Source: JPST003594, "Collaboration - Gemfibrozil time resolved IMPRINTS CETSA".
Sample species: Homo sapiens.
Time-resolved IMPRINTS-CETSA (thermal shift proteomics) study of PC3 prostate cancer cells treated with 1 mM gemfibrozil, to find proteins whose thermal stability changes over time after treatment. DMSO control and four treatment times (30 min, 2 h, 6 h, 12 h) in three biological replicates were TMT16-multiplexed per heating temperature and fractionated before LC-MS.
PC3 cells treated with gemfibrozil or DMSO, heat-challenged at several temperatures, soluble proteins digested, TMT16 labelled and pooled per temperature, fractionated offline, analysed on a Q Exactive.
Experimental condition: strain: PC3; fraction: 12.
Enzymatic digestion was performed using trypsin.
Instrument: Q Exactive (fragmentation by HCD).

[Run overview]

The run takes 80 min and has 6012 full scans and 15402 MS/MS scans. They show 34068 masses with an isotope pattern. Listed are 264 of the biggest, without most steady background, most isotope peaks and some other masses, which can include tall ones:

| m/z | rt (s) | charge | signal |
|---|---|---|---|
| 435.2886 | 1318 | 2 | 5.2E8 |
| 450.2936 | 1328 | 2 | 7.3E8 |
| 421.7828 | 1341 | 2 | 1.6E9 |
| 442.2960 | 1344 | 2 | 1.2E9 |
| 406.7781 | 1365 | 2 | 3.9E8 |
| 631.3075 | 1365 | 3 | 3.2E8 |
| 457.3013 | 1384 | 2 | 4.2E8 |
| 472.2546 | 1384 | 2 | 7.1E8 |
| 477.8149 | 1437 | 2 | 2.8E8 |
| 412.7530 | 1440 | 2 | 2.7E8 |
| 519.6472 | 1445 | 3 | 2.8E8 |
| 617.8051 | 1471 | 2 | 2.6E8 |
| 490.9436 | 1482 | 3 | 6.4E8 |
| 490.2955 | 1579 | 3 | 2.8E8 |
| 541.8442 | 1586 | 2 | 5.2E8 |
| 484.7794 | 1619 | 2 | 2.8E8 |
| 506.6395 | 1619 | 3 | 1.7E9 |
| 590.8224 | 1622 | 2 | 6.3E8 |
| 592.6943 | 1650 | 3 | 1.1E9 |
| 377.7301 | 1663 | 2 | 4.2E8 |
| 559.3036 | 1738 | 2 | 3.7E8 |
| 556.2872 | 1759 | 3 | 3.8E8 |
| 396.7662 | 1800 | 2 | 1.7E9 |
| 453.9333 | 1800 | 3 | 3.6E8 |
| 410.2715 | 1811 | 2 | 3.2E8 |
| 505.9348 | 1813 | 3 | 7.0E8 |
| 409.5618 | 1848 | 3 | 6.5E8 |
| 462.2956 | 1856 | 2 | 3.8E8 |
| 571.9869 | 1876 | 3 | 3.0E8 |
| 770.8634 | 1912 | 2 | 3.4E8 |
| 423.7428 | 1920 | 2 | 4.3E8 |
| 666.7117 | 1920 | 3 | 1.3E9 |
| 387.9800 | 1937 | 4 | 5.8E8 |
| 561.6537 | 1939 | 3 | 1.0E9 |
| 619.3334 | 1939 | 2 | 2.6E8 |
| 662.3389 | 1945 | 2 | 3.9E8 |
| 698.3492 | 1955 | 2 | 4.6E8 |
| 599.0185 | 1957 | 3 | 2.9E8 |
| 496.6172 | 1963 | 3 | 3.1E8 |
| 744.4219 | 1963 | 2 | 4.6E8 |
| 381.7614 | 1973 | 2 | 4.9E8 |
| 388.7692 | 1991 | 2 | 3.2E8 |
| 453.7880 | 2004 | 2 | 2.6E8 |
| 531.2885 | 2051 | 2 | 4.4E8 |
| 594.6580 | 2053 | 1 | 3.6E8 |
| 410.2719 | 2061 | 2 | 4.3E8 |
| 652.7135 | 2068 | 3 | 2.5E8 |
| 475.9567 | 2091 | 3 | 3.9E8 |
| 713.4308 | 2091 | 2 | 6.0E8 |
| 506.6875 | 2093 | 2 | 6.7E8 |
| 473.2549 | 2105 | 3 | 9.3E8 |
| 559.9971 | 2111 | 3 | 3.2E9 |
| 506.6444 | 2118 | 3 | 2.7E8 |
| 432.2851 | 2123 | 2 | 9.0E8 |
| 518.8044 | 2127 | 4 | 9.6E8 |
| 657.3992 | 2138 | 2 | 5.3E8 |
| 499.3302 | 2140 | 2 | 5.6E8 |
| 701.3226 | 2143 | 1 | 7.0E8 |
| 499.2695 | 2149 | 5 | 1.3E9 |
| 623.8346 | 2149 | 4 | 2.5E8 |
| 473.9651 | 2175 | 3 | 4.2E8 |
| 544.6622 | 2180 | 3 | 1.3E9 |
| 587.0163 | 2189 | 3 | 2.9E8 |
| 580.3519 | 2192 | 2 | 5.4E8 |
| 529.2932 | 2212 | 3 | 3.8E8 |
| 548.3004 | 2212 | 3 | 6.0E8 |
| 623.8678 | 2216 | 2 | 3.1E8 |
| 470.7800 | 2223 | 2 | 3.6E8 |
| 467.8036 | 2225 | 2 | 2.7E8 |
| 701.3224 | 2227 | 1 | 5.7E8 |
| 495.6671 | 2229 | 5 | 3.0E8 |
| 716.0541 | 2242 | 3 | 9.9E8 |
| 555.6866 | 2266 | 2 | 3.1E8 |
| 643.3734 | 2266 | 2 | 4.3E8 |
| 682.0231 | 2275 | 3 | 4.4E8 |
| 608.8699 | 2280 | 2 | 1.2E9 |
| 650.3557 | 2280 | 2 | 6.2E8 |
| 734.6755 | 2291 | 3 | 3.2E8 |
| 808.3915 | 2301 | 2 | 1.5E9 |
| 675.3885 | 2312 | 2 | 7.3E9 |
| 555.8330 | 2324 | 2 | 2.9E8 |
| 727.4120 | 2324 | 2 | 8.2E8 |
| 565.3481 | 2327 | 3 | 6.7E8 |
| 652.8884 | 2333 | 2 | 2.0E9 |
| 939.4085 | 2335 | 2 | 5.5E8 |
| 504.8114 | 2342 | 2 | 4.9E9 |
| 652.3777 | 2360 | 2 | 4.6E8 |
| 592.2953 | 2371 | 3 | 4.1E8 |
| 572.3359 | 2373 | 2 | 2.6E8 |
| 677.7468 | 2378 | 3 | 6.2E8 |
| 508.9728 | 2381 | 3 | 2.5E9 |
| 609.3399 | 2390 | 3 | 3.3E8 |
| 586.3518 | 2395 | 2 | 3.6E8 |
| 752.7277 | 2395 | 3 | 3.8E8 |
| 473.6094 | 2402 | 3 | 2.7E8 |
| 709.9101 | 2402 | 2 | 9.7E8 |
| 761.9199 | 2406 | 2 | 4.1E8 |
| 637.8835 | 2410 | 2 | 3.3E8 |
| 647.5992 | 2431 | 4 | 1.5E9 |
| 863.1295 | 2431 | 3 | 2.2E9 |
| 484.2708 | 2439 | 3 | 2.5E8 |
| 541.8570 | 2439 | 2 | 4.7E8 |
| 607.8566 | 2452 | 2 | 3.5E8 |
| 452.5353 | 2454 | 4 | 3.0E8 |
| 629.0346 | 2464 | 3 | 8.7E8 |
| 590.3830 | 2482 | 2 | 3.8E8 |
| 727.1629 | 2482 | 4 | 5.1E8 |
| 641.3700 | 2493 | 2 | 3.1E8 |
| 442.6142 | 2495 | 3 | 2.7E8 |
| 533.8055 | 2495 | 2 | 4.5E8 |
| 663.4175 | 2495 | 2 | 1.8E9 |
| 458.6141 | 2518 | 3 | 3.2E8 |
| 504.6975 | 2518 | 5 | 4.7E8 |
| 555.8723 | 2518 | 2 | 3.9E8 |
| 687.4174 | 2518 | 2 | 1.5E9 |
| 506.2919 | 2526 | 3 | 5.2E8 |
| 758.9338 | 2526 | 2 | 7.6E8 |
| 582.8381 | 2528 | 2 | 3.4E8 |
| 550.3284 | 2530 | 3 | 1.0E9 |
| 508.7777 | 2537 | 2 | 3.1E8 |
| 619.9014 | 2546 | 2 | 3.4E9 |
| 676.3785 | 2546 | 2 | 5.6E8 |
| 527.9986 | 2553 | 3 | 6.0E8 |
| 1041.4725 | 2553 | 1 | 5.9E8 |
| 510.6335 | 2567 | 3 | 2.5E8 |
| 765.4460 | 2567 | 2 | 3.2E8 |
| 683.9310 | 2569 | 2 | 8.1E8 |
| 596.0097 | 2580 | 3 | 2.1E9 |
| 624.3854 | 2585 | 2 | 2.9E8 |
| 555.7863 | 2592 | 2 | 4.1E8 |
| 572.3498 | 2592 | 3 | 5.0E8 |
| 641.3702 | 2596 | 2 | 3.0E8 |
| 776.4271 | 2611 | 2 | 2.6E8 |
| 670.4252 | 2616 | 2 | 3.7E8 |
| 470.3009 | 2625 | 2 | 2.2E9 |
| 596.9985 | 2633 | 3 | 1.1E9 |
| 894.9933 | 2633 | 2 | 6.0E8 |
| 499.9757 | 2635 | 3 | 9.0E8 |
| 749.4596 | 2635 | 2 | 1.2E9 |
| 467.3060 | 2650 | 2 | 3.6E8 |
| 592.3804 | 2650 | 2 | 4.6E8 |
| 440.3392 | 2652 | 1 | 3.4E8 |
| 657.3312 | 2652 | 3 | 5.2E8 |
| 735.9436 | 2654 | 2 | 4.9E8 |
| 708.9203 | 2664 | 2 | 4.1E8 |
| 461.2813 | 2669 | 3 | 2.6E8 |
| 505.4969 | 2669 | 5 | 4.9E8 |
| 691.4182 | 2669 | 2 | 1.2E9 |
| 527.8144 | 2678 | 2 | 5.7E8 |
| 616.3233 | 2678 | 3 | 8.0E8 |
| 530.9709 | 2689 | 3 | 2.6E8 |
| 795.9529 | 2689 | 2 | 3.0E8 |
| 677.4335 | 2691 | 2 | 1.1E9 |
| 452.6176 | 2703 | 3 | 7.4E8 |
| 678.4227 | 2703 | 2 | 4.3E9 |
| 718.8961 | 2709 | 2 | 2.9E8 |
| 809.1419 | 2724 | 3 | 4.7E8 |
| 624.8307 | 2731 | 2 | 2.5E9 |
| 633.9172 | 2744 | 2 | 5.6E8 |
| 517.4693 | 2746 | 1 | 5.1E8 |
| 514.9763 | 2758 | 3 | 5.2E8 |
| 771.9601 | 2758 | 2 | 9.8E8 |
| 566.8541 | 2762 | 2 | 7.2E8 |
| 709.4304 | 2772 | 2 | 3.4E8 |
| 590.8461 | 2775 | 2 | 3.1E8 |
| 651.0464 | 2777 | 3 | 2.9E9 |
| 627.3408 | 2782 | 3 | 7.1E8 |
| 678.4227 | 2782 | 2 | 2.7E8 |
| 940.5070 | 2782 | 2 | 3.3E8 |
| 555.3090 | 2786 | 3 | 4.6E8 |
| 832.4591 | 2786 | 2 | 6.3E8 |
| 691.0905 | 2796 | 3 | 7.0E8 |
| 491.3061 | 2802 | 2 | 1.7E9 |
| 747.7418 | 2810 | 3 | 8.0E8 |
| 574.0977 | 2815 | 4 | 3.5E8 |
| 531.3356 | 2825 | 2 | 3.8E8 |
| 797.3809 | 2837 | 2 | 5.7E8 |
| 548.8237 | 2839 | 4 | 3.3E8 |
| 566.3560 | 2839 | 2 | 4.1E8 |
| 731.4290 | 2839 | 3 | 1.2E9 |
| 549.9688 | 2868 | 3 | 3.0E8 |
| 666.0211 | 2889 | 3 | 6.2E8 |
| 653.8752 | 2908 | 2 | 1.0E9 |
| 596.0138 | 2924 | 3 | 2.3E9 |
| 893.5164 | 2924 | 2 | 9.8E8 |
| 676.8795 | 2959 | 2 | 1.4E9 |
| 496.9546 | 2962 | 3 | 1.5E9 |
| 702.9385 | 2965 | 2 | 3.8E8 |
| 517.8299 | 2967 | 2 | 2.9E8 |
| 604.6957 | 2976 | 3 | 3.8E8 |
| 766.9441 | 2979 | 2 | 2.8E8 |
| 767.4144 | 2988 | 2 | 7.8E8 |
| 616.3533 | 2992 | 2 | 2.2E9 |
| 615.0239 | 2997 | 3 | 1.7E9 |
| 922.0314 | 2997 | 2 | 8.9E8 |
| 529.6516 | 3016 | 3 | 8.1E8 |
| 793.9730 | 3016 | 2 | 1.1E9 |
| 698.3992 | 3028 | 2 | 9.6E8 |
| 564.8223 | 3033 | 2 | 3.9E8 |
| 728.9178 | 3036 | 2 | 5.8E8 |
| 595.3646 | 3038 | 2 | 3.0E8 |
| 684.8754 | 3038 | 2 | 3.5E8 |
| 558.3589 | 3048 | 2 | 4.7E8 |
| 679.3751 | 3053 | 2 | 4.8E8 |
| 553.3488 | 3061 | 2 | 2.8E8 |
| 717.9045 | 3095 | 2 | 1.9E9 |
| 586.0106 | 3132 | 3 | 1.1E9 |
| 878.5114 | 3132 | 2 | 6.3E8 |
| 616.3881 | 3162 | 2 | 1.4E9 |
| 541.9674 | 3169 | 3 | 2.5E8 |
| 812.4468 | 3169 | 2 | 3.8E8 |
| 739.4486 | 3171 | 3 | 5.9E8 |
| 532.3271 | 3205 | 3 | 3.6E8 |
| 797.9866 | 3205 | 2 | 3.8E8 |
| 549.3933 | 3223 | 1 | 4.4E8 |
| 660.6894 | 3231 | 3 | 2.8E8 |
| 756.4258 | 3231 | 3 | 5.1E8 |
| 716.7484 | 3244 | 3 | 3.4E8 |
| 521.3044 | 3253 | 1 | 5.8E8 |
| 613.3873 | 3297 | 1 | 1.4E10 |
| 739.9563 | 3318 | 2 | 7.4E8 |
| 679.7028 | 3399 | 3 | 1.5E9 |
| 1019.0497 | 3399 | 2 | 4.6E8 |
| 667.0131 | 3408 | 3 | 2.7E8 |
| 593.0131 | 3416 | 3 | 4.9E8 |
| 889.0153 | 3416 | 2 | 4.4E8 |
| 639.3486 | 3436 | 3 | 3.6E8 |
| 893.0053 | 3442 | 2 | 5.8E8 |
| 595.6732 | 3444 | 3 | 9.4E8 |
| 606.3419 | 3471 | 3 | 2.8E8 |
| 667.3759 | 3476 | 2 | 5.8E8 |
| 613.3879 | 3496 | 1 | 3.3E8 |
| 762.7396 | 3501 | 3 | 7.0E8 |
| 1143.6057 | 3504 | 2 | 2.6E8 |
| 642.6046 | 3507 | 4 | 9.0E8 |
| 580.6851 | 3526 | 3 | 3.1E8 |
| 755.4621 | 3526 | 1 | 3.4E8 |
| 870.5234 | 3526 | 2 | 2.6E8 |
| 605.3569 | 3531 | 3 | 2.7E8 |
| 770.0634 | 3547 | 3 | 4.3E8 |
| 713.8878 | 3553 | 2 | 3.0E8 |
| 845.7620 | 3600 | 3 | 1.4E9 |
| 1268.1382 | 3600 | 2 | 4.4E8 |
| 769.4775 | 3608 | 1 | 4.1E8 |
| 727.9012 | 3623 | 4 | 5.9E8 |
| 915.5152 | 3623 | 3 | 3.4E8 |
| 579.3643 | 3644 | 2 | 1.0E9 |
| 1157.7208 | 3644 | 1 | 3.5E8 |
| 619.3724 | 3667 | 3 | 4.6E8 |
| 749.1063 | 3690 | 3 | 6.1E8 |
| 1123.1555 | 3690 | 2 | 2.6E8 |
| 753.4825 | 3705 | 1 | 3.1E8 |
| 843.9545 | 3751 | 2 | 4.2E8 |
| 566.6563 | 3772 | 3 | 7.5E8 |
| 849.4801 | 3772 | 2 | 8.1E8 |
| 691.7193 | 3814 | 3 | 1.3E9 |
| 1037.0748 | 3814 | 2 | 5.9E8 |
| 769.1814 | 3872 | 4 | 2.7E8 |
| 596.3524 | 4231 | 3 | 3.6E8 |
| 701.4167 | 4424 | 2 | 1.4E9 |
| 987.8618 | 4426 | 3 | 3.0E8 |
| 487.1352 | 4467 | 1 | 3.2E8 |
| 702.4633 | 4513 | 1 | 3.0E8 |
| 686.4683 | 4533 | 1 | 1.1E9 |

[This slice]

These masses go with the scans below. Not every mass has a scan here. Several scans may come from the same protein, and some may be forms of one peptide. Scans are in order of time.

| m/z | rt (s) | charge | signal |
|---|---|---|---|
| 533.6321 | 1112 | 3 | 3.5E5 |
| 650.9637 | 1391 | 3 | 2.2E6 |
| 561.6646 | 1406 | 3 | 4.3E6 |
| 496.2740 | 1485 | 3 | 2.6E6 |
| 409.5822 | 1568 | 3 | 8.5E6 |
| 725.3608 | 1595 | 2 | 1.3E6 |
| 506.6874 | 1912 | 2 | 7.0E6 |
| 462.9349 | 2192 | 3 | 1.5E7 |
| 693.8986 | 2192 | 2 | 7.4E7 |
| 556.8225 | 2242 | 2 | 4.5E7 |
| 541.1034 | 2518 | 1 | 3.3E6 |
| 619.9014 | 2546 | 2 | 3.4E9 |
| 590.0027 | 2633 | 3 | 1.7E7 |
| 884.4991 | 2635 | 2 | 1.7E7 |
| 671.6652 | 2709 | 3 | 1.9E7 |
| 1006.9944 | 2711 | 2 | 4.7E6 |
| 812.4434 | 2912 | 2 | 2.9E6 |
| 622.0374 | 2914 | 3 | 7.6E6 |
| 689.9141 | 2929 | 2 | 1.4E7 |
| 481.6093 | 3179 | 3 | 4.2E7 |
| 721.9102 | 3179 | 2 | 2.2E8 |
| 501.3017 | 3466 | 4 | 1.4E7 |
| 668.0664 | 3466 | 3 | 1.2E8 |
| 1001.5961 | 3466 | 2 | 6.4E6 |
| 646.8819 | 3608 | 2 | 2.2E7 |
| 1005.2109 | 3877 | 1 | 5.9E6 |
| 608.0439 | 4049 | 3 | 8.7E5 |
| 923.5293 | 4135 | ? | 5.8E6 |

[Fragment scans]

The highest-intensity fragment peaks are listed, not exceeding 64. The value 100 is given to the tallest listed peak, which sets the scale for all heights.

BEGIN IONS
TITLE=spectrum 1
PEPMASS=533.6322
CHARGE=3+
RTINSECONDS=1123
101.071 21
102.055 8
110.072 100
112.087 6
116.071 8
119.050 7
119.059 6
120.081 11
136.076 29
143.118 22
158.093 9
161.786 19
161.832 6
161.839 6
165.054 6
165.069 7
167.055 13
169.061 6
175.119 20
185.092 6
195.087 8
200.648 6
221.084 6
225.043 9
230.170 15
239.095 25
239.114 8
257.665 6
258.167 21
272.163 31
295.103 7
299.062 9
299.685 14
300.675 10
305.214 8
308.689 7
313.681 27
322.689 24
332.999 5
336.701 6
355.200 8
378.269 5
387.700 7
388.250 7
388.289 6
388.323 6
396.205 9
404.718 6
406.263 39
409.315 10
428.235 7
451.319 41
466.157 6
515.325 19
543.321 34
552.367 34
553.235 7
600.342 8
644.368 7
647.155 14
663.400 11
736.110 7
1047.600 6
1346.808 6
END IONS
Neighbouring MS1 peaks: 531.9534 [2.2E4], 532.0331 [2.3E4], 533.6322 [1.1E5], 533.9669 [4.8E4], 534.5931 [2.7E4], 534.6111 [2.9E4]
Fragment annotation: 110.07 (imm(H)), 451.32 (y_1), 406.26 (b_1), 552.37 (y_2), 543.32 (b_2), 272.16 (b_2^2), 313.68 (b_3-H2O^2), 322.69 (b_3^2), 101.07 (imm(Q)), 515.33 (a_2), 663.40 (y_3-NH3), 396.21 (b_4^2), 239.11 (int. HT), 305.21 (intact tag), 644.37 (b_3), 378.27 (a_1)
Possible sequences:
1. (+304.21)-THTM(+15.99)QQTK(+304.21), secure, 98%
Protein: Oxidation resistance protein 1 (OXR1, Q8N573)

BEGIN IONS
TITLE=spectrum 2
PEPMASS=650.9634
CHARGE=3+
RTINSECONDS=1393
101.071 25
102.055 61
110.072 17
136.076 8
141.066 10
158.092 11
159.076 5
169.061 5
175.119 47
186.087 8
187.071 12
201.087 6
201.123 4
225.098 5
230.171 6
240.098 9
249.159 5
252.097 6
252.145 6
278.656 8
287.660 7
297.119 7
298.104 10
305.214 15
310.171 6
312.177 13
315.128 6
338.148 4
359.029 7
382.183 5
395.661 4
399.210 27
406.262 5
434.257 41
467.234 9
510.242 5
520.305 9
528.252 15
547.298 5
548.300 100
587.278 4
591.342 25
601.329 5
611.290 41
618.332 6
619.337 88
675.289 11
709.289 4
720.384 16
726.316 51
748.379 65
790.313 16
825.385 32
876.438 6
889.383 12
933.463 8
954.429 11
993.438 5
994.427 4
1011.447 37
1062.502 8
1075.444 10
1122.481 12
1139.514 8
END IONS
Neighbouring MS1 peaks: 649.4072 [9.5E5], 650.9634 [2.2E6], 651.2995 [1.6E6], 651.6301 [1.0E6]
Fragment annotation: 548.30 (b_2), 619.34 (b_3), 748.38 (b_4), 102.06 (imm(E)), 726.32 (y_6-CH4SO), 175.12 (y_1), 434.26 (b_1), 611.29 (y_5-CH4SO), 1011.45 (y_9-CH4SO), 825.39 (y_7-CH4SO), 399.21 (y_3), 591.34 (a_3), 101.07 (imm(Q)), 110.07 (imm(H)), 790.31 (y_6), 720.38 (a_4), 305.21 (intact tag), 528.25 (y_4), 312.18 (y_2), 889.38 (y_7), 187.07 (int. GE), 675.29 (y_5), 158.09 (y_1-NH3), 954.43 (y_8-CH4SO), 1075.44 (y_9), 520.31 (a_2), 1139.51 (y_10-CH4SO), 933.46 (b_6), 186.09 (int. NA), 1062.50 (b_7), 297.12 (int. NAE-H2O), 876.44 (b_5), 315.13 (int. NAE), 201.09 (int. AE), 225.10 (int. SH), 510.24 (y_4-H2O), 169.06 (int. GE-H2O), 601.33 (b_3-H2O), 159.08 (int. GE-CO), 382.18 (y_3-NH3), 406.26 (a_1), 395.66 (y_6^2), 338.15 (y_5^2)
Possible sequences:
1. (+304.21)-ENAEQGEVDM(+15.99)ESHR, secure, 99%
Protein: CD99 antigen (CD99, P14209)

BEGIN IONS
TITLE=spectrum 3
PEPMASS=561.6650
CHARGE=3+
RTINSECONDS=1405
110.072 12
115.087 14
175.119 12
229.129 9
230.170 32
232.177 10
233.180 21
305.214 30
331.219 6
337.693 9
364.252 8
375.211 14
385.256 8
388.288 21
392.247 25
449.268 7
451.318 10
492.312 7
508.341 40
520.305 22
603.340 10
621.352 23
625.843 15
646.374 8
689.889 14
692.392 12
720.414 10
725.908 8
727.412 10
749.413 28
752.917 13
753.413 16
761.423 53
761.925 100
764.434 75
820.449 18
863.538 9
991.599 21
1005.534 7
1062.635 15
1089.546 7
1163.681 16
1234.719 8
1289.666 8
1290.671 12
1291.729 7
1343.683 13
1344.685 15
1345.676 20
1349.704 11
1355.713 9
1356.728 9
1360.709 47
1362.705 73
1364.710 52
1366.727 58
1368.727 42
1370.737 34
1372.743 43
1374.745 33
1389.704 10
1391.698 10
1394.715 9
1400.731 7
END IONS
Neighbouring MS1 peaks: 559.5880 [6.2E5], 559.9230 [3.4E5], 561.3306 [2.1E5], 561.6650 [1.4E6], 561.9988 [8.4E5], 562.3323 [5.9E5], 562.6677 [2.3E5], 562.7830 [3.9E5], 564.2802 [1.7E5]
Fragment annotation: 508.34 (y_2), 305.21 (intact tag), 749.41 (b_6), 392.25 (b_1), 621.35 (b_4), 520.31 (b_3), 991.60 (y_8), 820.45 (b_7), 1163.68 (y_10), 1062.64 (y_9), 692.39 (b_5), 603.34 (b_4-H2O), 451.32 (y_1), 863.54 (y_6), 646.37 (y_12^2), 364.25 (a_1), 1234.72 (y_11), 449.27 (b_2), 1291.73 (y_12), 492.31 (a_3), 1005.53 (b_10), 331.22 (y_3-NH3^2)
Possible sequences:
1. (+304.21)-SGATAGAAGGR(+14.02)GK(+304.21), probable, 85%
Protein: T-complex protein 1 subunit delta (CCT4, P50991)

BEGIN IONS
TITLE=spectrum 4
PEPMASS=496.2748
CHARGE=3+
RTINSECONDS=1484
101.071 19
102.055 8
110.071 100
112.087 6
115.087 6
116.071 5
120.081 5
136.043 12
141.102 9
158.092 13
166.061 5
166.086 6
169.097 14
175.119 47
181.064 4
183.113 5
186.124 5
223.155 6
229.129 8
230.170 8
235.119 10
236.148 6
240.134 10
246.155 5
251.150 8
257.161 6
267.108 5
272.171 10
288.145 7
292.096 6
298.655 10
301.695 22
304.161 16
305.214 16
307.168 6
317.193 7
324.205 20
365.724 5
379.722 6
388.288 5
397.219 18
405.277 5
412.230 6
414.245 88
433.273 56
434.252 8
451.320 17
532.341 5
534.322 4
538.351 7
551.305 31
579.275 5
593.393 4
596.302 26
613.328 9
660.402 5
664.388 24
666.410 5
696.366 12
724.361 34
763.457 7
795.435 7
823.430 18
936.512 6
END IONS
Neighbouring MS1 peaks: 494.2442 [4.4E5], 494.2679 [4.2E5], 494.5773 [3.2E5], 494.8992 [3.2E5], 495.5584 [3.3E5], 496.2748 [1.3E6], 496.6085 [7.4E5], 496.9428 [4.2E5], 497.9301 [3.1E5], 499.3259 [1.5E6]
Fragment annotation: 110.07 (imm(H)), 414.25 (y_4), 433.27 (b_1), 175.12 (y_1), 724.36 (b_3), 551.31 (y_5), 596.30 (b_2), 664.39 (y_6), 101.07 (imm(Q)), 397.22 (y_4-NH3), 823.43 (b_4), 305.21 (intact tag), 169.10 (int. PA), 158.09 (y_1-NH3), 696.37 (a_3), 240.13 (int. PAA), 235.12 (int. HP), 141.10 (int. PA-CO), 229.13 (y_2-NH3), 251.15 (int. LH), 763.46 (y_7), 795.44 (a_4), 317.19 (y_3), 112.09 (imm(R-NH3)), 936.51 (b_5), 292.10 (int. M(+31.99)Q), 223.16 (int. LH-CO), 579.28 (b_2-NH3), 246.16 (y_2), 405.28 (a_1)
Possible sequences:
1. (+304.21)-QM(+31.99)QVLHPAAR, probable, 90%
Protein: T-complex protein 1 subunit delta (CCT4, P50991)

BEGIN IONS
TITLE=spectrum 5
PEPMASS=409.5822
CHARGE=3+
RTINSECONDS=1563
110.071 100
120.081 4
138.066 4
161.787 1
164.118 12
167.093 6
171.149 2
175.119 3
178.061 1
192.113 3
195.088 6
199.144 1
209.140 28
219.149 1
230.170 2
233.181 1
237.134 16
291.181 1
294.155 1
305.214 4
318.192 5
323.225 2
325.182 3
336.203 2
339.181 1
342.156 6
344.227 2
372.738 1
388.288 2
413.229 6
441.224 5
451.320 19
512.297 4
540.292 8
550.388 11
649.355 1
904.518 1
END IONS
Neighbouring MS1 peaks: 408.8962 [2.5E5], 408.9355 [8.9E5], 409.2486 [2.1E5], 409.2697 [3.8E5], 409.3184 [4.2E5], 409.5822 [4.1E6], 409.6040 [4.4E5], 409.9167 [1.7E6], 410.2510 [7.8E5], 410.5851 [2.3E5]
Fragment annotation: 110.07 (imm(H)), 209.14 (a_2), 451.32 (y_1), 237.13 (b_2), 550.39 (y_2), 540.29 (b_5), 195.09 (int. GH), 342.16 (int. FGH), 167.09 (int. GH-CO), 441.22 (int. VFGH), 318.19 (b_3-H2O), 305.21 (intact tag), 512.30 (a_5), 120.08 (imm(F)), 336.20 (b_3), 171.15 (int. VV-CO), 344.23 (y_3^2), 372.74 (y_4^2), 294.16 (int. GHV), 199.14 (int. VV), 339.18 (b_6^2)
Possible sequences:
1. HVVFGHVK(+304.21), secure, 99%
Protein: Peptidyl-prolyl cis-trans isomerase F, mitochondrial (PPIF, P30405)

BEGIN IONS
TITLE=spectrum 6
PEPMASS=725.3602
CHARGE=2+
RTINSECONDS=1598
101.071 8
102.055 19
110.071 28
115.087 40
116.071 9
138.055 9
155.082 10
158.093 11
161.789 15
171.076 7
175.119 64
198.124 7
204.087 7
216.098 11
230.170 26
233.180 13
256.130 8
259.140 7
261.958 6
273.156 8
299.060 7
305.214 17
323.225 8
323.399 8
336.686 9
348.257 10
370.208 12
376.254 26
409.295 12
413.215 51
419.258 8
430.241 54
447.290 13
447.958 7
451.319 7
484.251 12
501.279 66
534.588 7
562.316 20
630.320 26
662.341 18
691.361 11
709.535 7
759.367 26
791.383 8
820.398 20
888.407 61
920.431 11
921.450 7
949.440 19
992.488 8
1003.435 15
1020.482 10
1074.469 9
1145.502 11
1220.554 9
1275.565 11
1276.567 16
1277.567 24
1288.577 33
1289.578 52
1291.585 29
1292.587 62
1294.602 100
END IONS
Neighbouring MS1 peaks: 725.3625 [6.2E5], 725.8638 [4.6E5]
Fragment annotation: 501.28 (y_5), 175.12 (y_1), 888.41 (y_8), 430.24 (y_4), 413.22 (y_4-NH3), 630.32 (y_6), 759.37 (y_7), 376.25 (b_1), 562.32 (b_3), 820.40 (b_5), 949.44 (b_6), 102.06 (imm(E)), 305.21 (intact tag), 1003.44 (y_9), 447.29 (b_2), 484.25 (y_5-NH3), 158.09 (y_1-NH3), 691.36 (b_4), 1020.48 (b_7), 155.08 (int. PG), 348.26 (a_1), 1074.47 (y_10), 992.49 (a_7), 256.13 (int. PGT), 921.45 (a_6), 259.14 (y_2-NH3)
Possible sequences:
1. (+304.21)-AADEEEAPGTR, secure, 99%
Protein: Exosome complex component MTR3 (EXOSC6, Q5RKV6)

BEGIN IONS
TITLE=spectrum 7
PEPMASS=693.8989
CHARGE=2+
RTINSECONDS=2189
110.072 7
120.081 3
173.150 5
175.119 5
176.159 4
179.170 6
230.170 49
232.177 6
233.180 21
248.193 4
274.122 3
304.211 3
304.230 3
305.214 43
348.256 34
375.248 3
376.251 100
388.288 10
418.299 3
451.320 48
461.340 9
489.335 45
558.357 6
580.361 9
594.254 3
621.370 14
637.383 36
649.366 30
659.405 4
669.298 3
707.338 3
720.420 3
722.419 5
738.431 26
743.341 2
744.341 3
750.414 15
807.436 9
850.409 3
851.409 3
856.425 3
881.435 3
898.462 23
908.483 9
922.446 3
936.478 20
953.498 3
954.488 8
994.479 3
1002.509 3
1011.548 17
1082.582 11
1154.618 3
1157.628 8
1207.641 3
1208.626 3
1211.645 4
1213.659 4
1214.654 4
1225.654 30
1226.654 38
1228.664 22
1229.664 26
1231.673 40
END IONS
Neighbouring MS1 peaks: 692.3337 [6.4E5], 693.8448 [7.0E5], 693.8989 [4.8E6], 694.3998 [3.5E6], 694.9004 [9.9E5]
Fragment annotation: 376.25 (b_1), 451.32 (y_1), 489.34 (b_2), 305.21 (intact tag), 637.38 (y_3), 348.26 (a_1), 649.37 (b_3), 738.43 (y_4), 898.46 (y_5), 936.48 (b_6), 1011.55 (y_6), 750.41 (b_4), 621.37 (a_3), 461.34 (a_2), 580.36 (y_2), 807.44 (b_5), 908.48 (a_6), 722.42 (a_4), 720.42 (y_4-H2O), 274.12 (int. LC(+57.02)), 881.44 (y_5-NH3)
Possible sequences:
1. (+304.21)-ALC(+57.02)TGEK(+304.21), probable, 95%
Protein: Peptidyl-prolyl cis-trans isomerase F, mitochondrial (PPIF, P30405) (or a close relative)

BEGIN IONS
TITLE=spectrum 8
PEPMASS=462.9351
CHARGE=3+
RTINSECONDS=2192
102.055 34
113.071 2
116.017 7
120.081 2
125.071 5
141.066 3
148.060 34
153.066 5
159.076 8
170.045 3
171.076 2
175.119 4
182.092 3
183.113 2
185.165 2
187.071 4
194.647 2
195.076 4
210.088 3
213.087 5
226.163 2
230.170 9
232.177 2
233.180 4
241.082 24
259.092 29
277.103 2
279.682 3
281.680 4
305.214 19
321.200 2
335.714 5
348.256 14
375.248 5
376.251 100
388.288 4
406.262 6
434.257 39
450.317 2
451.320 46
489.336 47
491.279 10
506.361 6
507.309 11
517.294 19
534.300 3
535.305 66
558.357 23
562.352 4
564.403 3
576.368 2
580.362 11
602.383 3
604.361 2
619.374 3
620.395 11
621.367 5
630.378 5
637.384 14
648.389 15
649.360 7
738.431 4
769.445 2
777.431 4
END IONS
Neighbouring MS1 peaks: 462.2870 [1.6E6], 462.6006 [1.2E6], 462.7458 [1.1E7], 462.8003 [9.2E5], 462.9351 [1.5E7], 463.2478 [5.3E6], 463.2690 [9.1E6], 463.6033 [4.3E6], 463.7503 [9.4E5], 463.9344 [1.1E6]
The same neutral mass as scan 7, at another charge and at about the same time. Shared peaks include scan 7's b_1, b_2, b_3, y_1, y_2, y_3 and y_4.
Fragment annotation: 376.25 (b_1), 489.34 (b_2), 451.32 (y_1), 102.06 (imm(E)), 305.21 (intact tag), 348.26 (a_1), 637.38 (y_3), 580.36 (y_2), 649.36 (b_3), 621.37 (a_3), 562.35 (y_2-H2O), 281.68 (y_2-H2O^2), 738.43 (y_4), 619.37 (y_3-H2O), 226.16 (y_1^2)
Possible sequences:
1. (+304.21)-ALC(+57.02)TGEK(+304.21), probable, 95%
Protein: Peptidyl-prolyl cis-trans isomerase F, mitochondrial (PPIF, P30405) (or a close relative)

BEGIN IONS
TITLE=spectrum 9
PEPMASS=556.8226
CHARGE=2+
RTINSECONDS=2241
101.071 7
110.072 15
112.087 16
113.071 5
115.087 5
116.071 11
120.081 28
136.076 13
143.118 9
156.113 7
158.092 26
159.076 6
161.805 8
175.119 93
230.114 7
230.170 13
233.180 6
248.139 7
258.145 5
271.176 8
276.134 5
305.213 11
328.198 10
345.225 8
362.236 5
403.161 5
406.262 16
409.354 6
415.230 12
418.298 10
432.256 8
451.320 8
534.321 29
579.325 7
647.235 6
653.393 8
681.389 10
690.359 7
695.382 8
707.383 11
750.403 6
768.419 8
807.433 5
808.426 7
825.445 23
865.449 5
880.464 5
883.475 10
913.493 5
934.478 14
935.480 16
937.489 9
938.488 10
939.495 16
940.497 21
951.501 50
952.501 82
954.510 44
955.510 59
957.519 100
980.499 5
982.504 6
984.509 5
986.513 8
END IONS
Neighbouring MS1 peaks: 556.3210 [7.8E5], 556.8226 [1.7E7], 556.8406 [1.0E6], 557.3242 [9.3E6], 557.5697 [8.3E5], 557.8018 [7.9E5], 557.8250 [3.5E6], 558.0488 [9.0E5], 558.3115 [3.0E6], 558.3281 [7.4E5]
Fragment annotation: 175.12 (y_1), 534.32 (b_2), 120.08 (imm(F)), 158.09 (y_1-NH3), 825.45 (b_5), 406.26 (b_1), 112.09 (imm(R-NH3)), 415.23 (y_4-NH3), 707.38 (y_6), 305.21 (intact tag), 328.20 (y_3-NH3), 681.39 (b_3), 768.42 (b_4), 432.26 (y_4), 653.39 (a_3), 345.23 (y_3), 271.18 (y_2-NH3), 690.36 (y_6-NH3), 579.33 (y_5), 101.07 (imm(Q)), 258.15 (int. SGL), 807.43 (b_5-H2O)
Possible sequences:
1. (+304.21)-TQFSGLR, secure, 99%
Protein: Lysosomal alpha-mannosidase (MAN2B1, O00754)

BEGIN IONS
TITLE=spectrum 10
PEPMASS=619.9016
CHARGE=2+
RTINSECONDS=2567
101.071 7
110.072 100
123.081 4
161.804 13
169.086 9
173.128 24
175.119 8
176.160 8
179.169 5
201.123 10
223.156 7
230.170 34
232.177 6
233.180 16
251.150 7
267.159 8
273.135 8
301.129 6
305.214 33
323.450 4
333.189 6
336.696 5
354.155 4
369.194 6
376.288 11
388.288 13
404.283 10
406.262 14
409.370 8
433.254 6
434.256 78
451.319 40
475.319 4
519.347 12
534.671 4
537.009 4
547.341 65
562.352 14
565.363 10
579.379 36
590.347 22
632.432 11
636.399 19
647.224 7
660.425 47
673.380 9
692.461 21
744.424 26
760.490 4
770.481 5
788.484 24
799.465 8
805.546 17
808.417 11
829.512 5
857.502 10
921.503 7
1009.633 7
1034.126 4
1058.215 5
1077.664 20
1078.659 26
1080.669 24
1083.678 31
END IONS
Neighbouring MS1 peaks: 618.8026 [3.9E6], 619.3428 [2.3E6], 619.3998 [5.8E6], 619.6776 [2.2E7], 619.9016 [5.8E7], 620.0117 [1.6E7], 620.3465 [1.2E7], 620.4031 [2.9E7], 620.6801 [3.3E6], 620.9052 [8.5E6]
Fragment annotation: none made
Possible sequences: unassigned

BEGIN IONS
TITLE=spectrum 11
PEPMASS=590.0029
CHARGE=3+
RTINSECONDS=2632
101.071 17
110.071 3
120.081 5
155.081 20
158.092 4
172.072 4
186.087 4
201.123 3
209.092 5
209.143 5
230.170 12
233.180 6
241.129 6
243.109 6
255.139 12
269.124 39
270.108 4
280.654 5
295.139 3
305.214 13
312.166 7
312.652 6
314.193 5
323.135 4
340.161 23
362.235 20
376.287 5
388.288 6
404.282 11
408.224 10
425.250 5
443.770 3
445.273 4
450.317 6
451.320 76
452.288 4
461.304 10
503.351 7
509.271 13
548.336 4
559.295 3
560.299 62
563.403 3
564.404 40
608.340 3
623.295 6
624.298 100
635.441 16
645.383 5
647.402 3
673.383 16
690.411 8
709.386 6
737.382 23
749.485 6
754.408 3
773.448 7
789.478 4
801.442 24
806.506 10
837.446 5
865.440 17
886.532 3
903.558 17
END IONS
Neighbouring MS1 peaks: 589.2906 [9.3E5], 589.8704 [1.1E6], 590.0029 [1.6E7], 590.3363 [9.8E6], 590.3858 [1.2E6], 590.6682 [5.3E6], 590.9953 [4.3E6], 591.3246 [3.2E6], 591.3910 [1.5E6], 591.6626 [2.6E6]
Fragment annotation: 624.30 (b_3), 451.32 (y_1), 560.30 (b_3-CH4SO), 564.40 (y_2), 269.12 (int. PGN), 801.44 (b_5-CH4SO), 340.16 (int. PGNA), 737.38 (b_4), 362.24 (b_1), 155.08 (int. PG), 101.07 (imm(Q)), 865.44 (b_5), 903.56 (y_6), 635.44 (y_3), 673.38 (b_4-CH4SO), 305.21 (intact tag), 509.27 (b_2), 806.51 (y_5), 749.49 (y_4), 243.11 (int. GNA), 709.39 (a_4), 837.45 (a_5), 158.09 (int. NA-CO), 186.09 (int. NA), 445.27 (b_2-CH4SO), 172.07 (int. GN), 789.48 (y_5-NH3), 886.53 (y_6-NH3), 443.77 (y_6-NH3^2)
Possible sequences:
1. (+304.21)-GM(+15.99)DLQPGNALK(+304.21), secure, 99%
Protein: Leucine-rich repeat-containing protein 47 (LRRC47, Q8N1G4)

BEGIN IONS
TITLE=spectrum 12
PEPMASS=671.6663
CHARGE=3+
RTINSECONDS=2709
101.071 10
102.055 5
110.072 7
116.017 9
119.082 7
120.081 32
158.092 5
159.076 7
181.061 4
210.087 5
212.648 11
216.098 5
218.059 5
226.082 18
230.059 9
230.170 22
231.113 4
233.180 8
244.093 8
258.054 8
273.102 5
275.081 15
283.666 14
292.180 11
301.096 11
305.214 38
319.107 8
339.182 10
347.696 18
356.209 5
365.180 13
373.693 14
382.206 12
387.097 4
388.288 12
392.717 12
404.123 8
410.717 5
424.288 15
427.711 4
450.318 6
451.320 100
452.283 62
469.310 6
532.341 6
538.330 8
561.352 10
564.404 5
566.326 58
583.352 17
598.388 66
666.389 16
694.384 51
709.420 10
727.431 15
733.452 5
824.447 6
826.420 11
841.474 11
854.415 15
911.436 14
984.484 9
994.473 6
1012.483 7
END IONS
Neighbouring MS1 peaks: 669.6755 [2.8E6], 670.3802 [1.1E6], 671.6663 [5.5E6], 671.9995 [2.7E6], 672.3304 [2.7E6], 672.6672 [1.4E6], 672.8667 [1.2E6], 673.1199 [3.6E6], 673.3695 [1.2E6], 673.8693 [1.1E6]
Fragment annotation: 451.32 (y_1), 598.39 (y_2), 452.28 (b_1), 566.33 (b_2), 694.38 (b_3), 305.21 (intact tag), 120.08 (imm(F)), 226.08 (int. NE-H2O), 666.39 (a_3), 424.29 (a_1), 854.42 (b_4), 275.08 (int. C(+57.02)N), 727.43 (y_3), 911.44 (b_5), 826.42 (a_4), 841.47 (y_4), 301.10 (int. C(+57.02)GT-H2O), 101.07 (imm(Q)), 709.42 (y_3-H2O), 984.48 (y_5-NH3), 404.12 (int. C(+57.02)NE), 244.09 (int. NE), 538.33 (a_2), 319.11 (int. C(+57.02)GT), 159.08 (int. GT), 1012.48 (b_6), 994.47 (b_6-H2O), 824.45 (y_4-NH3), 218.06 (int. C(+57.02)G), 102.06 (imm(E)), 216.10 (int. NE-CO)
Possible sequences:
1. (+304.21)-FNQC(+57.02)GTC(+57.02)NEFK(+304.21), secure, 99%
Protein: Cathepsin Z (CTSZ, Q9UBR2)

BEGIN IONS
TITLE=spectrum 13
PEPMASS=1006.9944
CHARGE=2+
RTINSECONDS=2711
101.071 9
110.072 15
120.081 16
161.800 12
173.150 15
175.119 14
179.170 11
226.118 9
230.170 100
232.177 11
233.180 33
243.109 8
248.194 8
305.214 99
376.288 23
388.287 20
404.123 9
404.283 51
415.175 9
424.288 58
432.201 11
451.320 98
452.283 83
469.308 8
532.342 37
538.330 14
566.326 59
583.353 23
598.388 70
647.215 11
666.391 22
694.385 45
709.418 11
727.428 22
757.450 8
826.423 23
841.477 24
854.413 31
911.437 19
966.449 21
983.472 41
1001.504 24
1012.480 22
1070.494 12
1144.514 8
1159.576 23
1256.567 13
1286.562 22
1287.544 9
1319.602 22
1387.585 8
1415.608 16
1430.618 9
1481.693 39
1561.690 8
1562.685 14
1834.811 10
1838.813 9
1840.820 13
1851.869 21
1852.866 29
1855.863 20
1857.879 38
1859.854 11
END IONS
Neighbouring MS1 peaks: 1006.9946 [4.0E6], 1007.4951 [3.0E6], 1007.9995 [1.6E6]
The same neutral mass as scan 12, at another charge and at about the same time. The peaks in common include that scan's b_3, b_4, b_5, b_6, y_1, y_2, y_3 and y_4.
Fragment annotation: 305.21 (intact tag), 451.32 (y_1), 452.28 (b_1), 598.39 (y_2), 566.33 (b_2), 424.29 (a_1), 694.39 (b_3), 854.41 (b_4), 1001.50 (y_5), 841.48 (y_4), 1159.58 (y_7), 826.42 (a_4), 1286.56 (b_8), 727.43 (y_3), 1012.48 (b_6), 1319.60 (y_8), 666.39 (a_3), 911.44 (b_5), 1415.61 (b_9), 120.08 (imm(F)), 538.33 (a_2), 1562.69 (b_10), 709.42 (y_3-H2O), 101.07 (imm(Q)), 1430.62 (y_9-NH3), 404.12 (int. C(+57.02)NE), 1561.69 (y_10), 243.11 (int. NQ)
Possible sequences:
1. (+304.21)-FNQC(+57.02)GTC(+57.02)NEFK(+304.21), secure, 99%
Protein: Cathepsin Z (CTSZ, Q9UBR2)

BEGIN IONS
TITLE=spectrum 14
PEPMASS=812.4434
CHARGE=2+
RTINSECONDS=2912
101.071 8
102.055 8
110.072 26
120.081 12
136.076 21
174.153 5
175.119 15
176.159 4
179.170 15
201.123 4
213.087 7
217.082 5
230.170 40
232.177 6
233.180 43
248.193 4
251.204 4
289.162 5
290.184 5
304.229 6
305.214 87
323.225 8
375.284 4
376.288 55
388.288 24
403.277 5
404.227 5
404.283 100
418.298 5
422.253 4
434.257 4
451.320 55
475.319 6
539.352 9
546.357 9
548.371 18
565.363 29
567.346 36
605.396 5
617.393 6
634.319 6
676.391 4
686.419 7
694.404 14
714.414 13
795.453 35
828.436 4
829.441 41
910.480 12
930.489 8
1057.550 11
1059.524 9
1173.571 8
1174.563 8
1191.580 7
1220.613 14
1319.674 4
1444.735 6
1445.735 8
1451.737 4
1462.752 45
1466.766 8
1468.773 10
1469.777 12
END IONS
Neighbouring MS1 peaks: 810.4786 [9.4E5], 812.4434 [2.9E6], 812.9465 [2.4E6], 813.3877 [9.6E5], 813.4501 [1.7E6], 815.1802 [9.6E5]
Fragment annotation: 404.28 (b_1), 305.21 (intact tag), 451.32 (y_1), 376.29 (a_1), 829.44 (b_4), 567.35 (b_2), 795.45 (y_4), 565.36 (y_2), 136.08 (imm(Y)), 1220.61 (y_7), 694.40 (y_3), 714.41 (b_3), 910.48 (y_5), 120.08 (imm(F)), 1057.55 (y_6), 539.35 (a_2), 1059.52 (b_6), 102.06 (imm(E)), 930.49 (b_5), 1173.57 (b_7), 686.42 (a_3), 217.08 (int. DT), 676.39 (y_3-H2O)
Possible sequences:
1. (+304.21)-VYFDTENK(+304.21), secure, 99%
Protein: Elongation factor G, mitochondrial (GFM1, Q96RP9)

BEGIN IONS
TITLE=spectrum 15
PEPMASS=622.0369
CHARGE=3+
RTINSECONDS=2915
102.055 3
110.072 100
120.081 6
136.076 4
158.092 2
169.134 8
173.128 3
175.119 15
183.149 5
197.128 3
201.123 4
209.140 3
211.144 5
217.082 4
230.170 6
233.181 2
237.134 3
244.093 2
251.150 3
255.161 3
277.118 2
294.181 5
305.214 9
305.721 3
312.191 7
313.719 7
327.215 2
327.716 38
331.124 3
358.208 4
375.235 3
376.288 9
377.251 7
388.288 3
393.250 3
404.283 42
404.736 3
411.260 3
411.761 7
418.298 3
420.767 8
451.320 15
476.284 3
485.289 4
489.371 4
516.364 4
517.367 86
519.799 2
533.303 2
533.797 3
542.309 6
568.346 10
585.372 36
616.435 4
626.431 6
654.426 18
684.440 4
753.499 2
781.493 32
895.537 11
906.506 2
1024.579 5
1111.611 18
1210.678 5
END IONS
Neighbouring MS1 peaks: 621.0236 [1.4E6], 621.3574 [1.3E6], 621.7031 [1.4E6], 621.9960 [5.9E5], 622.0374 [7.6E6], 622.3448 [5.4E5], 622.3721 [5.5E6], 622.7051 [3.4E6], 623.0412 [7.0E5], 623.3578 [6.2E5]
Fragment annotation: 110.07 (imm(H)), 517.37 (b_2), 404.28 (b_1), 327.72 (b_3^2), 585.37 (y_5), 781.49 (y_7), 1111.61 (y_10), 654.43 (b_3), 175.12 (y_1), 895.54 (y_8), 568.35 (y_5-NH3), 305.21 (intact tag), 376.29 (a_1), 420.77 (b_5^2), 169.13 (int. PV-CO), 377.25 (b_4^2), 411.76 (b_5-H2O^2), 312.19 (int. PLT), 542.31 (b_7^2), 626.43 (a_3), 294.18 (int. PVP), 1024.58 (y_9), 1210.68 (y_11), 211.14 (int. PL), 183.15 (int. PL-CO), 201.12 (int. TV), 485.29 (b_6^2), 684.44 (y_6), 217.08 (int. SE), 358.21 (y_3-NH3), 489.37 (a_2), 476.28 (b_6-H2O^2), 375.24 (y_3), 197.13 (int. PV), 237.13 (int. HV), 209.14 (int. HV-CO), 251.15 (int. LH), 173.13 (int. TV-CO), 411.26 (int. VPLT), 102.06 (imm(E)), 331.12 (int. SEN), 533.80 (b_7-NH3^2), 753.50 (b_4), 158.09 (y_1-NH3), 244.09 (int. EN), 533.30 (b_7-H2O^2)
Possible sequences:
1. (+304.21)-VLHVSENPVPLTVR, secure, 99%
Protein: Leucine-rich repeat-containing protein 47 (LRRC47, Q8N1G4)

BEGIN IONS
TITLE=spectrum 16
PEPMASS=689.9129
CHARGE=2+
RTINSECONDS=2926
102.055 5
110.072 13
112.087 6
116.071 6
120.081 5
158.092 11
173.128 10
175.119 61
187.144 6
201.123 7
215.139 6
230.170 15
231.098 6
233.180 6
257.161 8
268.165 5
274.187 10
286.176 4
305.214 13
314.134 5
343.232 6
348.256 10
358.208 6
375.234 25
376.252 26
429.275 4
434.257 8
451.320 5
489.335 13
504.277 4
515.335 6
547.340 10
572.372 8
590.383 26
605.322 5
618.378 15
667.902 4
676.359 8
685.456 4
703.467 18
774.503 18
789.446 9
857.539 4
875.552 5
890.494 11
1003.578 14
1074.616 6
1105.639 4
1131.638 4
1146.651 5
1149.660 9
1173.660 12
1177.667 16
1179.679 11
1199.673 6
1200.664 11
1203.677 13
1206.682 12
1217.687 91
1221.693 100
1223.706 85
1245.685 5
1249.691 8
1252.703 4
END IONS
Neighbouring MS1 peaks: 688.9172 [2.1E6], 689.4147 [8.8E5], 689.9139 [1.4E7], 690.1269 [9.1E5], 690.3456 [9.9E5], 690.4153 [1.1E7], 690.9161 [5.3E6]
Fragment annotation: 175.12 (y_1), 590.38 (b_3), 376.25 (b_1), 375.23 (y_3), 774.50 (b_5), 703.47 (b_4), 1003.58 (y_9), 489.34 (b_2), 305.21 (intact tag), 890.49 (y_8), 158.09 (y_1-NH3), 348.26 (a_1), 274.19 (y_2), 789.45 (y_7), 257.16 (y_2-NH3), 572.37 (b_3-H2O), 676.36 (y_6), 358.21 (y_3-NH3), 112.09 (imm(R-NH3)), 102.06 (imm(E)), 605.32 (y_5), 875.55 (b_6), 268.17 (int. TLA-H2O), 504.28 (y_4), 685.46 (b_4-H2O), 1105.64 (b_8), 286.18 (int. TLA), 857.54 (b_6-H2O)
Possible sequences:
1. (+304.21)-ALTLATETVR, secure, 99%
Protein: T-complex protein 1 subunit delta (CCT4, P50991)

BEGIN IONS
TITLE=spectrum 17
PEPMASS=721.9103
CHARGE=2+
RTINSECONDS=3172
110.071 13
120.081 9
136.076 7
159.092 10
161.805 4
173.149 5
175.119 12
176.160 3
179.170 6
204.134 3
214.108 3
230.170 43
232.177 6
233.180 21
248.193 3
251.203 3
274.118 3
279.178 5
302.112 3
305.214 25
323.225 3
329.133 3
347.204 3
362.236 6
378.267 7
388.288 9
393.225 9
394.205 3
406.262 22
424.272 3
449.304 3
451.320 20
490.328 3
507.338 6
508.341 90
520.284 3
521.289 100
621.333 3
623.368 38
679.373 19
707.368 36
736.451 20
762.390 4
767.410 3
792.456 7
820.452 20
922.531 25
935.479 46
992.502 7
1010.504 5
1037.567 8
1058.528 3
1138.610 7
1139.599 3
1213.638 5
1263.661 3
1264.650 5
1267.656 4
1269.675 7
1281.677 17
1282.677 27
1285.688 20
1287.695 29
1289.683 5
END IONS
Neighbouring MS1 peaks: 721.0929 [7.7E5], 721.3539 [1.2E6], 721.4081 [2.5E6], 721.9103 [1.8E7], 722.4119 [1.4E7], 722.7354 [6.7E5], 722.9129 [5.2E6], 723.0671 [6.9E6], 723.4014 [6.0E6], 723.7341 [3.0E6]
Fragment annotation: 521.29 (b_2), 508.34 (y_2), 935.48 (b_5), 623.37 (y_3), 707.37 (b_3), 922.53 (y_5), 305.21 (intact tag), 406.26 (b_1), 820.45 (b_4), 736.45 (y_4), 451.32 (y_1), 679.37 (a_3), 159.09 (imm(W)), 1037.57 (y_6), 378.27 (a_1), 792.46 (a_4), 992.50 (b_6), 302.11 (int. DW), 274.12 (int. DW-CO), 490.33 (y_2-H2O)
Possible sequences:
1. (+304.21)-TDWLDGK(+304.21), secure, 99%
Protein: Peptidyl-prolyl cis-trans isomerase F, mitochondrial (PPIF, P30405) (or a close relative)

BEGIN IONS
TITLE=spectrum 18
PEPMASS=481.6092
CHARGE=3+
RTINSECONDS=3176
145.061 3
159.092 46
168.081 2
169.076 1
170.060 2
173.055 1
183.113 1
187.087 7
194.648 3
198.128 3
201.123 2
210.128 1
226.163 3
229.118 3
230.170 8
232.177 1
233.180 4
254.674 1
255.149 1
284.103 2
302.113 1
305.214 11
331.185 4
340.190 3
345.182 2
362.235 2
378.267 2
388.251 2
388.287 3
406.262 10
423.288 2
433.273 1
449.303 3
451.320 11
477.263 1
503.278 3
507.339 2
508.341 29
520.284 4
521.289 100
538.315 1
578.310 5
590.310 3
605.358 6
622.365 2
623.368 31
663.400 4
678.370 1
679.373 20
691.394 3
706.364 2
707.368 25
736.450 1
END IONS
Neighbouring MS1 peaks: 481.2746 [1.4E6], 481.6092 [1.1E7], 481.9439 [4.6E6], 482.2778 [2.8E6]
The same neutral mass as scan 17, in a different charge state and at about the same time. Recurring here: scan 17's b_1, b_2, b_3, y_1, y_2, y_3 and y_4.
Fragment annotation: 521.29 (b_2), 159.09 (imm(W)), 623.37 (y_3), 508.34 (y_2), 707.37 (b_3), 679.37 (a_3), 451.32 (y_1), 305.21 (intact tag), 406.26 (b_1), 605.36 (y_3-H2O), 226.16 (y_1^2), 145.06 (int. DG-CO), 503.28 (b_2-H2O), 229.12 (int. LD), 378.27 (a_1), 201.12 (int. LD-CO), 173.06 (int. DG), 254.67 (y_2^2), 736.45 (y_4), 302.11 (int. DW)
Possible sequences:
1. (+304.21)-TDWLDGK(+304.21), secure, 99%
Protein: Peptidyl-prolyl cis-trans isomerase F, mitochondrial (PPIF, P30405) (or a close relative)

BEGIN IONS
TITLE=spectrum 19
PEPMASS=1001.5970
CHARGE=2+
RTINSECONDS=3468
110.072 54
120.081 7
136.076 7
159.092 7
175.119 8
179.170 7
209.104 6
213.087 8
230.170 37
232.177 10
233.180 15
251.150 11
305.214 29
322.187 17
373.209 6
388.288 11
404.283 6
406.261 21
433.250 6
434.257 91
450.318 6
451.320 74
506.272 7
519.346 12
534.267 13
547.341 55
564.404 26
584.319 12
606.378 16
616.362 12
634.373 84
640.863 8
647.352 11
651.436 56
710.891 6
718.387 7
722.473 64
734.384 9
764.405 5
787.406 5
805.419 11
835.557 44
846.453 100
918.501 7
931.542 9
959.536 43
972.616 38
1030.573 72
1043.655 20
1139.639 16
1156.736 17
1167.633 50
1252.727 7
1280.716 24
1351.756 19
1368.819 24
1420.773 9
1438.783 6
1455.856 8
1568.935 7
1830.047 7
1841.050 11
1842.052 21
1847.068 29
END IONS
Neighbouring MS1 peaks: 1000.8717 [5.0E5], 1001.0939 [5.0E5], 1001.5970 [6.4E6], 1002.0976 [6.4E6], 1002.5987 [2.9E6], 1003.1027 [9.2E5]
Fragment annotation: 846.45 (b_5), 434.26 (b_1), 634.37 (b_3), 451.32 (y_1), 1030.57 (b_7), 722.47 (y_4), 651.44 (y_3), 547.34 (b_2), 110.07 (imm(H)), 1167.63 (b_8), 835.56 (y_5), 959.54 (b_6), 972.62 (y_6), 305.21 (intact tag), 564.40 (y_2), 1280.72 (b_9), 1368.82 (y_10), 406.26 (a_1), 1043.66 (y_7), 1351.76 (b_10), 1156.74 (y_8), 322.19 (int. IAH), 606.38 (a_3), 1139.64 (a_8), 534.27 (int. PDIAH), 519.35 (a_2), 584.32 (b_8^2), 616.36 (b_3-H2O), 251.15 (int. HL), 647.35 (int. PDIAHL), 931.54 (a_6), 1420.77 (b_11-H2O), 640.86 (b_9^2), 1455.86 (y_11), 213.09 (int. PD), 1252.73 (a_9), 1568.94 (y_12), 1438.78 (b_11), 209.10 (int. AH), 710.89 (b_11-H2O^2)
Possible sequences:
1. (+304.21)-ELSPDIAHLASLK(+304.21), secure, 99%
Protein: Leucine-rich repeat-containing protein 47 (LRRC47, Q8N1G4)

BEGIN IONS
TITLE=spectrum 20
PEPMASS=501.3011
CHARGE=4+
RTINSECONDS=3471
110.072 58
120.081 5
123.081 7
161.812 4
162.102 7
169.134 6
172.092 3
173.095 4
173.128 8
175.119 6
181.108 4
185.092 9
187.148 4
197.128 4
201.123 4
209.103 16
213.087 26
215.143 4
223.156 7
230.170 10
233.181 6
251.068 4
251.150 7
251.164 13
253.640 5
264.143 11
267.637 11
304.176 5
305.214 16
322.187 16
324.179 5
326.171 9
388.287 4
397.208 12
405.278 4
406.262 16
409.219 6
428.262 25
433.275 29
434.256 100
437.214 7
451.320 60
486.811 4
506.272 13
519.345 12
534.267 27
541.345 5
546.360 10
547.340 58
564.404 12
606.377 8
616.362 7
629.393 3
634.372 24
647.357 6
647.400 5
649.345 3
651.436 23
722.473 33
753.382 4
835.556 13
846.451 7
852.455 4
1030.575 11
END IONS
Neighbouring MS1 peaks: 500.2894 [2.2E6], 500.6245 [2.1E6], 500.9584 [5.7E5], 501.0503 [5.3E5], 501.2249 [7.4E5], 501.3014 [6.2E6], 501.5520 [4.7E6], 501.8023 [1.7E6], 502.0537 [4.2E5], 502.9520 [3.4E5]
Same neutral mass as scan 19, in a different charge state and at about the same time. The peaks in common include that scan's b_3, b_5, b_7, y_1, y_2, y_3, y_4 and y_5.
Fragment annotation: 434.26 (b_1), 451.32 (y_1), 547.34 (b_2), 110.07 (imm(H)), 722.47 (y_4), 534.27 (int. PDIAH), 213.09 (int. PD), 634.37 (b_3), 651.44 (y_3), 305.21 (intact tag), 406.26 (a_1), 209.10 (int. AH), 322.19 (int. IAH), 835.56 (y_5), 519.35 (a_2), 564.40 (y_2), 397.21 (int. PDIA), 1030.58 (b_7), 326.17 (int. PDI), 185.09 (int. SP), 173.13 (int. LS-CO), 606.38 (a_3), 251.15 (int. HL), 437.21 (int. DIAH), 223.16 (int. HL-CO), 616.36 (b_3-H2O), 846.45 (b_5), 409.22 (int. HLAS), 486.81 (y_6^2), 181.11 (int. AH-CO), 201.12 (int. LS)
Possible sequences:
1. (+304.21)-ELSPDIAHLASLK(+304.21), secure, 99%
Protein: Leucine-rich repeat-containing protein 47 (LRRC47, Q8N1G4)

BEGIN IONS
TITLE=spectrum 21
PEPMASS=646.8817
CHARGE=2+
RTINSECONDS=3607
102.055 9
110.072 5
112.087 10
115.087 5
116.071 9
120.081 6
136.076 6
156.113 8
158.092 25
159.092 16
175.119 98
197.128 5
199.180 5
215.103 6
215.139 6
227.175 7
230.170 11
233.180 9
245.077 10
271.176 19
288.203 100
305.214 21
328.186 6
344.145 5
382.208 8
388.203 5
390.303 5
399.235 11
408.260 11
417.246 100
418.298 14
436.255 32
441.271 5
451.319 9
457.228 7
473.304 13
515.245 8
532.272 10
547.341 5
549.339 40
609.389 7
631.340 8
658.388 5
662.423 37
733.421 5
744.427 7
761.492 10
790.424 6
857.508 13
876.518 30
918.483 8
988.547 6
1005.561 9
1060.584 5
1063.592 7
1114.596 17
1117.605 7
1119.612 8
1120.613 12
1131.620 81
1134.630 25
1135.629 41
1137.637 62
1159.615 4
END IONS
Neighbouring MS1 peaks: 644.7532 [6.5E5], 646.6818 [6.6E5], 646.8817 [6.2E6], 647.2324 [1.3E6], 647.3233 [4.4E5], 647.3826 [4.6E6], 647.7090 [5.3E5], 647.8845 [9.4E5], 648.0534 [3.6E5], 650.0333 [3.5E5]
Fragment annotation: 417.25 (y_3), 288.20 (y_2), 175.12 (y_1), 549.34 (b_2), 662.42 (b_3), 436.26 (b_1), 876.52 (b_5), 158.09 (y_1-NH3), 305.21 (intact tag), 271.18 (y_2-NH3), 857.51 (y_7), 399.24 (y_3-H2O), 408.26 (a_1), 245.08 (int. DE), 532.27 (y_4), 112.09 (imm(R-NH3)), 761.49 (b_4), 102.06 (imm(E)), 1005.56 (b_6), 515.25 (y_4-NH3), 631.34 (y_5), 744.43 (y_6), 227.18 (int. LL), 457.23 (int. LVDE), 215.10 (int. VD), 328.19 (int. LVD), 344.15 (int. VDE), 441.27 (int. LLVD), 199.18 (int. LL-CO)
Possible sequences:
1. (+304.21)-MLLVDELR, secure, 99%
Protein: ADP-ribosylation factor 4 (ARF4, P18085)

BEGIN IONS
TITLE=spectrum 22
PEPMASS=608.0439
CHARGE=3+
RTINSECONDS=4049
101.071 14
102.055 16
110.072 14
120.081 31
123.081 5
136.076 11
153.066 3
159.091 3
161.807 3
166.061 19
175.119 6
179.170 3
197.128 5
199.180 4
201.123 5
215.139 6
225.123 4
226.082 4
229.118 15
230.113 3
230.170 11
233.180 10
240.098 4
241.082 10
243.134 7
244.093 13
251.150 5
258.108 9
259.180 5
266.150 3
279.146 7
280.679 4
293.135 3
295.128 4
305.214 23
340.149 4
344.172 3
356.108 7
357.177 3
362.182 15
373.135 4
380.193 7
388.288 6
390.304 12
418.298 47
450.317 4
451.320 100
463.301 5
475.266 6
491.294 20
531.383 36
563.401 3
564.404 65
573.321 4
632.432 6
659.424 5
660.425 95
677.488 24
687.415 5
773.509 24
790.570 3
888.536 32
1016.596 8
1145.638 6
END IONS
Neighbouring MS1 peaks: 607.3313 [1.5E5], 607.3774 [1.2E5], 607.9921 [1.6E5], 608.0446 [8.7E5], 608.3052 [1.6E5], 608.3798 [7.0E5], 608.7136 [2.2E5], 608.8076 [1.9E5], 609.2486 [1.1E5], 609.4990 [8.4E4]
Fragment annotation: 451.32 (y_1), 660.43 (b_3), 564.40 (y_2), 418.30 (b_1), 531.38 (b_2), 888.54 (b_5), 677.49 (y_3), 773.51 (b_4), 305.21 (intact tag), 102.06 (imm(E)), 229.12 (int. LD), 101.07 (imm(Q)), 244.09 (int. DQ), 390.30 (a_1), 258.11 (int. QE), 1016.60 (b_6), 243.13 (int. LE), 215.14 (int. LE-CO), 1145.64 (b_7), 632.43 (a_3), 201.12 (int. LD-CO), 240.10 (int. QE-H2O), 225.12 (int. LE-H2O), 373.14 (int. DQE), 357.18 (int. LDQ), 230.11 (int. QE-CO)
Possible sequences:
1. (+304.21)-ILELDQELIK(+304.21), secure, 99%
Protein: DNA repair protein RAD50 (RAD50, Q92878)

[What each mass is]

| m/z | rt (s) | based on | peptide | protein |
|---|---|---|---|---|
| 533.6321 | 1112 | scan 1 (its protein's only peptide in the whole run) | (+304.21)-THTM(+15.99)QQTK(+304.21) | OXR1 (rests on one peptide) |
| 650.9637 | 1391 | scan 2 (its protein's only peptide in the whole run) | (+304.21)-ENAEQGEVDM(+15.99)ESHR | CD99 (rests on one peptide) |
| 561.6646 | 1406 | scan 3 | (+304.21)-SGATAGAAGGR(+14.02)GK(+304.21) | CCT4 |
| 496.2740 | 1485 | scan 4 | (+304.21)-QM(+31.99)QVLHPAAR | CCT4 |
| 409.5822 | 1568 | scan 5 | HVVFGHVK(+304.21) | PPIF |
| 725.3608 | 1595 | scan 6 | (+304.21)-AADEEEAPGTR | EXOSC6 |
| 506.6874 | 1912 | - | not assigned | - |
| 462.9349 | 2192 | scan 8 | (+304.21)-ALC(+57.02)TGEK(+304.21) | PPIF (or a close relative) |
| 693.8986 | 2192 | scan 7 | (+304.21)-ALC(+57.02)TGEK(+304.21) | PPIF (or a close relative) |
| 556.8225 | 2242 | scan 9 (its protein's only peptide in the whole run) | (+304.21)-TQFSGLR | MAN2B1 (rests on one peptide) |
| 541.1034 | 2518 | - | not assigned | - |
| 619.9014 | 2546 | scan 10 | not assigned | - |
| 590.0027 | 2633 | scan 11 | (+304.21)-GM(+15.99)DLQPGNALK(+304.21) | LRRC47 |
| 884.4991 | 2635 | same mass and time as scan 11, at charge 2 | (+304.21)-GM(+15.99)DLQPGNALK(+304.21) | LRRC47 |
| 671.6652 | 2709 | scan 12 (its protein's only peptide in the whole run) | (+304.21)-FNQC(+57.02)GTC(+57.02)NEFK(+304.21) | CTSZ (rests on one peptide) |
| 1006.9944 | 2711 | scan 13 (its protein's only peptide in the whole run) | (+304.21)-FNQC(+57.02)GTC(+57.02)NEFK(+304.21) | CTSZ (rests on one peptide) |
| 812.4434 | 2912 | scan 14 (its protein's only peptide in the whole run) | (+304.21)-VYFDTENK(+304.21) | GFM1 (rests on one peptide) |
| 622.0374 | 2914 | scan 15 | (+304.21)-VLHVSENPVPLTVR | LRRC47 |
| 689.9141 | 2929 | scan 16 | (+304.21)-ALTLATETVR | CCT4 |
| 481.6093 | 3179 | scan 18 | (+304.21)-TDWLDGK(+304.21) | PPIF (or a close relative) |
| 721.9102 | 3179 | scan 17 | (+304.21)-TDWLDGK(+304.21) | PPIF (or a close relative) |
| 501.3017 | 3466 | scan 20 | (+304.21)-ELSPDIAHLASLK(+304.21) | LRRC47 |
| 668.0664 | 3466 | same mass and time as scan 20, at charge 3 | (+304.21)-ELSPDIAHLASLK(+304.21) | LRRC47 |
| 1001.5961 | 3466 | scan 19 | (+304.21)-ELSPDIAHLASLK(+304.21) | LRRC47 |
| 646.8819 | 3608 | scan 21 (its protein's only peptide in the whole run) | (+304.21)-MLLVDELR | ARF4 (rests on one peptide) |
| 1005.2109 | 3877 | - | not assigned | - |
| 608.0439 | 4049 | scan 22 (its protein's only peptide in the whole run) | (+304.21)-ILELDQELIK(+304.21) | RAD50 (rests on one peptide) |
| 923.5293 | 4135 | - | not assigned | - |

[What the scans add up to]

- Scans 3, 4 and 16: 3 peptides of T-complex protein 1 subunit delta (CCT4, P50991). These scans cover residues 9-21, 80-89 and 518-527 of its 539 residues.
- Scans 5, 7, 8, 17 and 18: 3 peptides of Peptidyl-prolyl cis-trans isomerase F, mitochondrial (PPIF, P30405). These scans cover residues 80-86 and 161-175 of its 207 residues. 2 of the peptides could also come from a close relative.
- Scans 11, 15, 19 and 20: 3 peptides of Leucine-rich repeat-containing protein 47 (LRRC47, Q8N1G4). These scans cover residues 193-205, 311-324 and 343-353 of its 583 residues.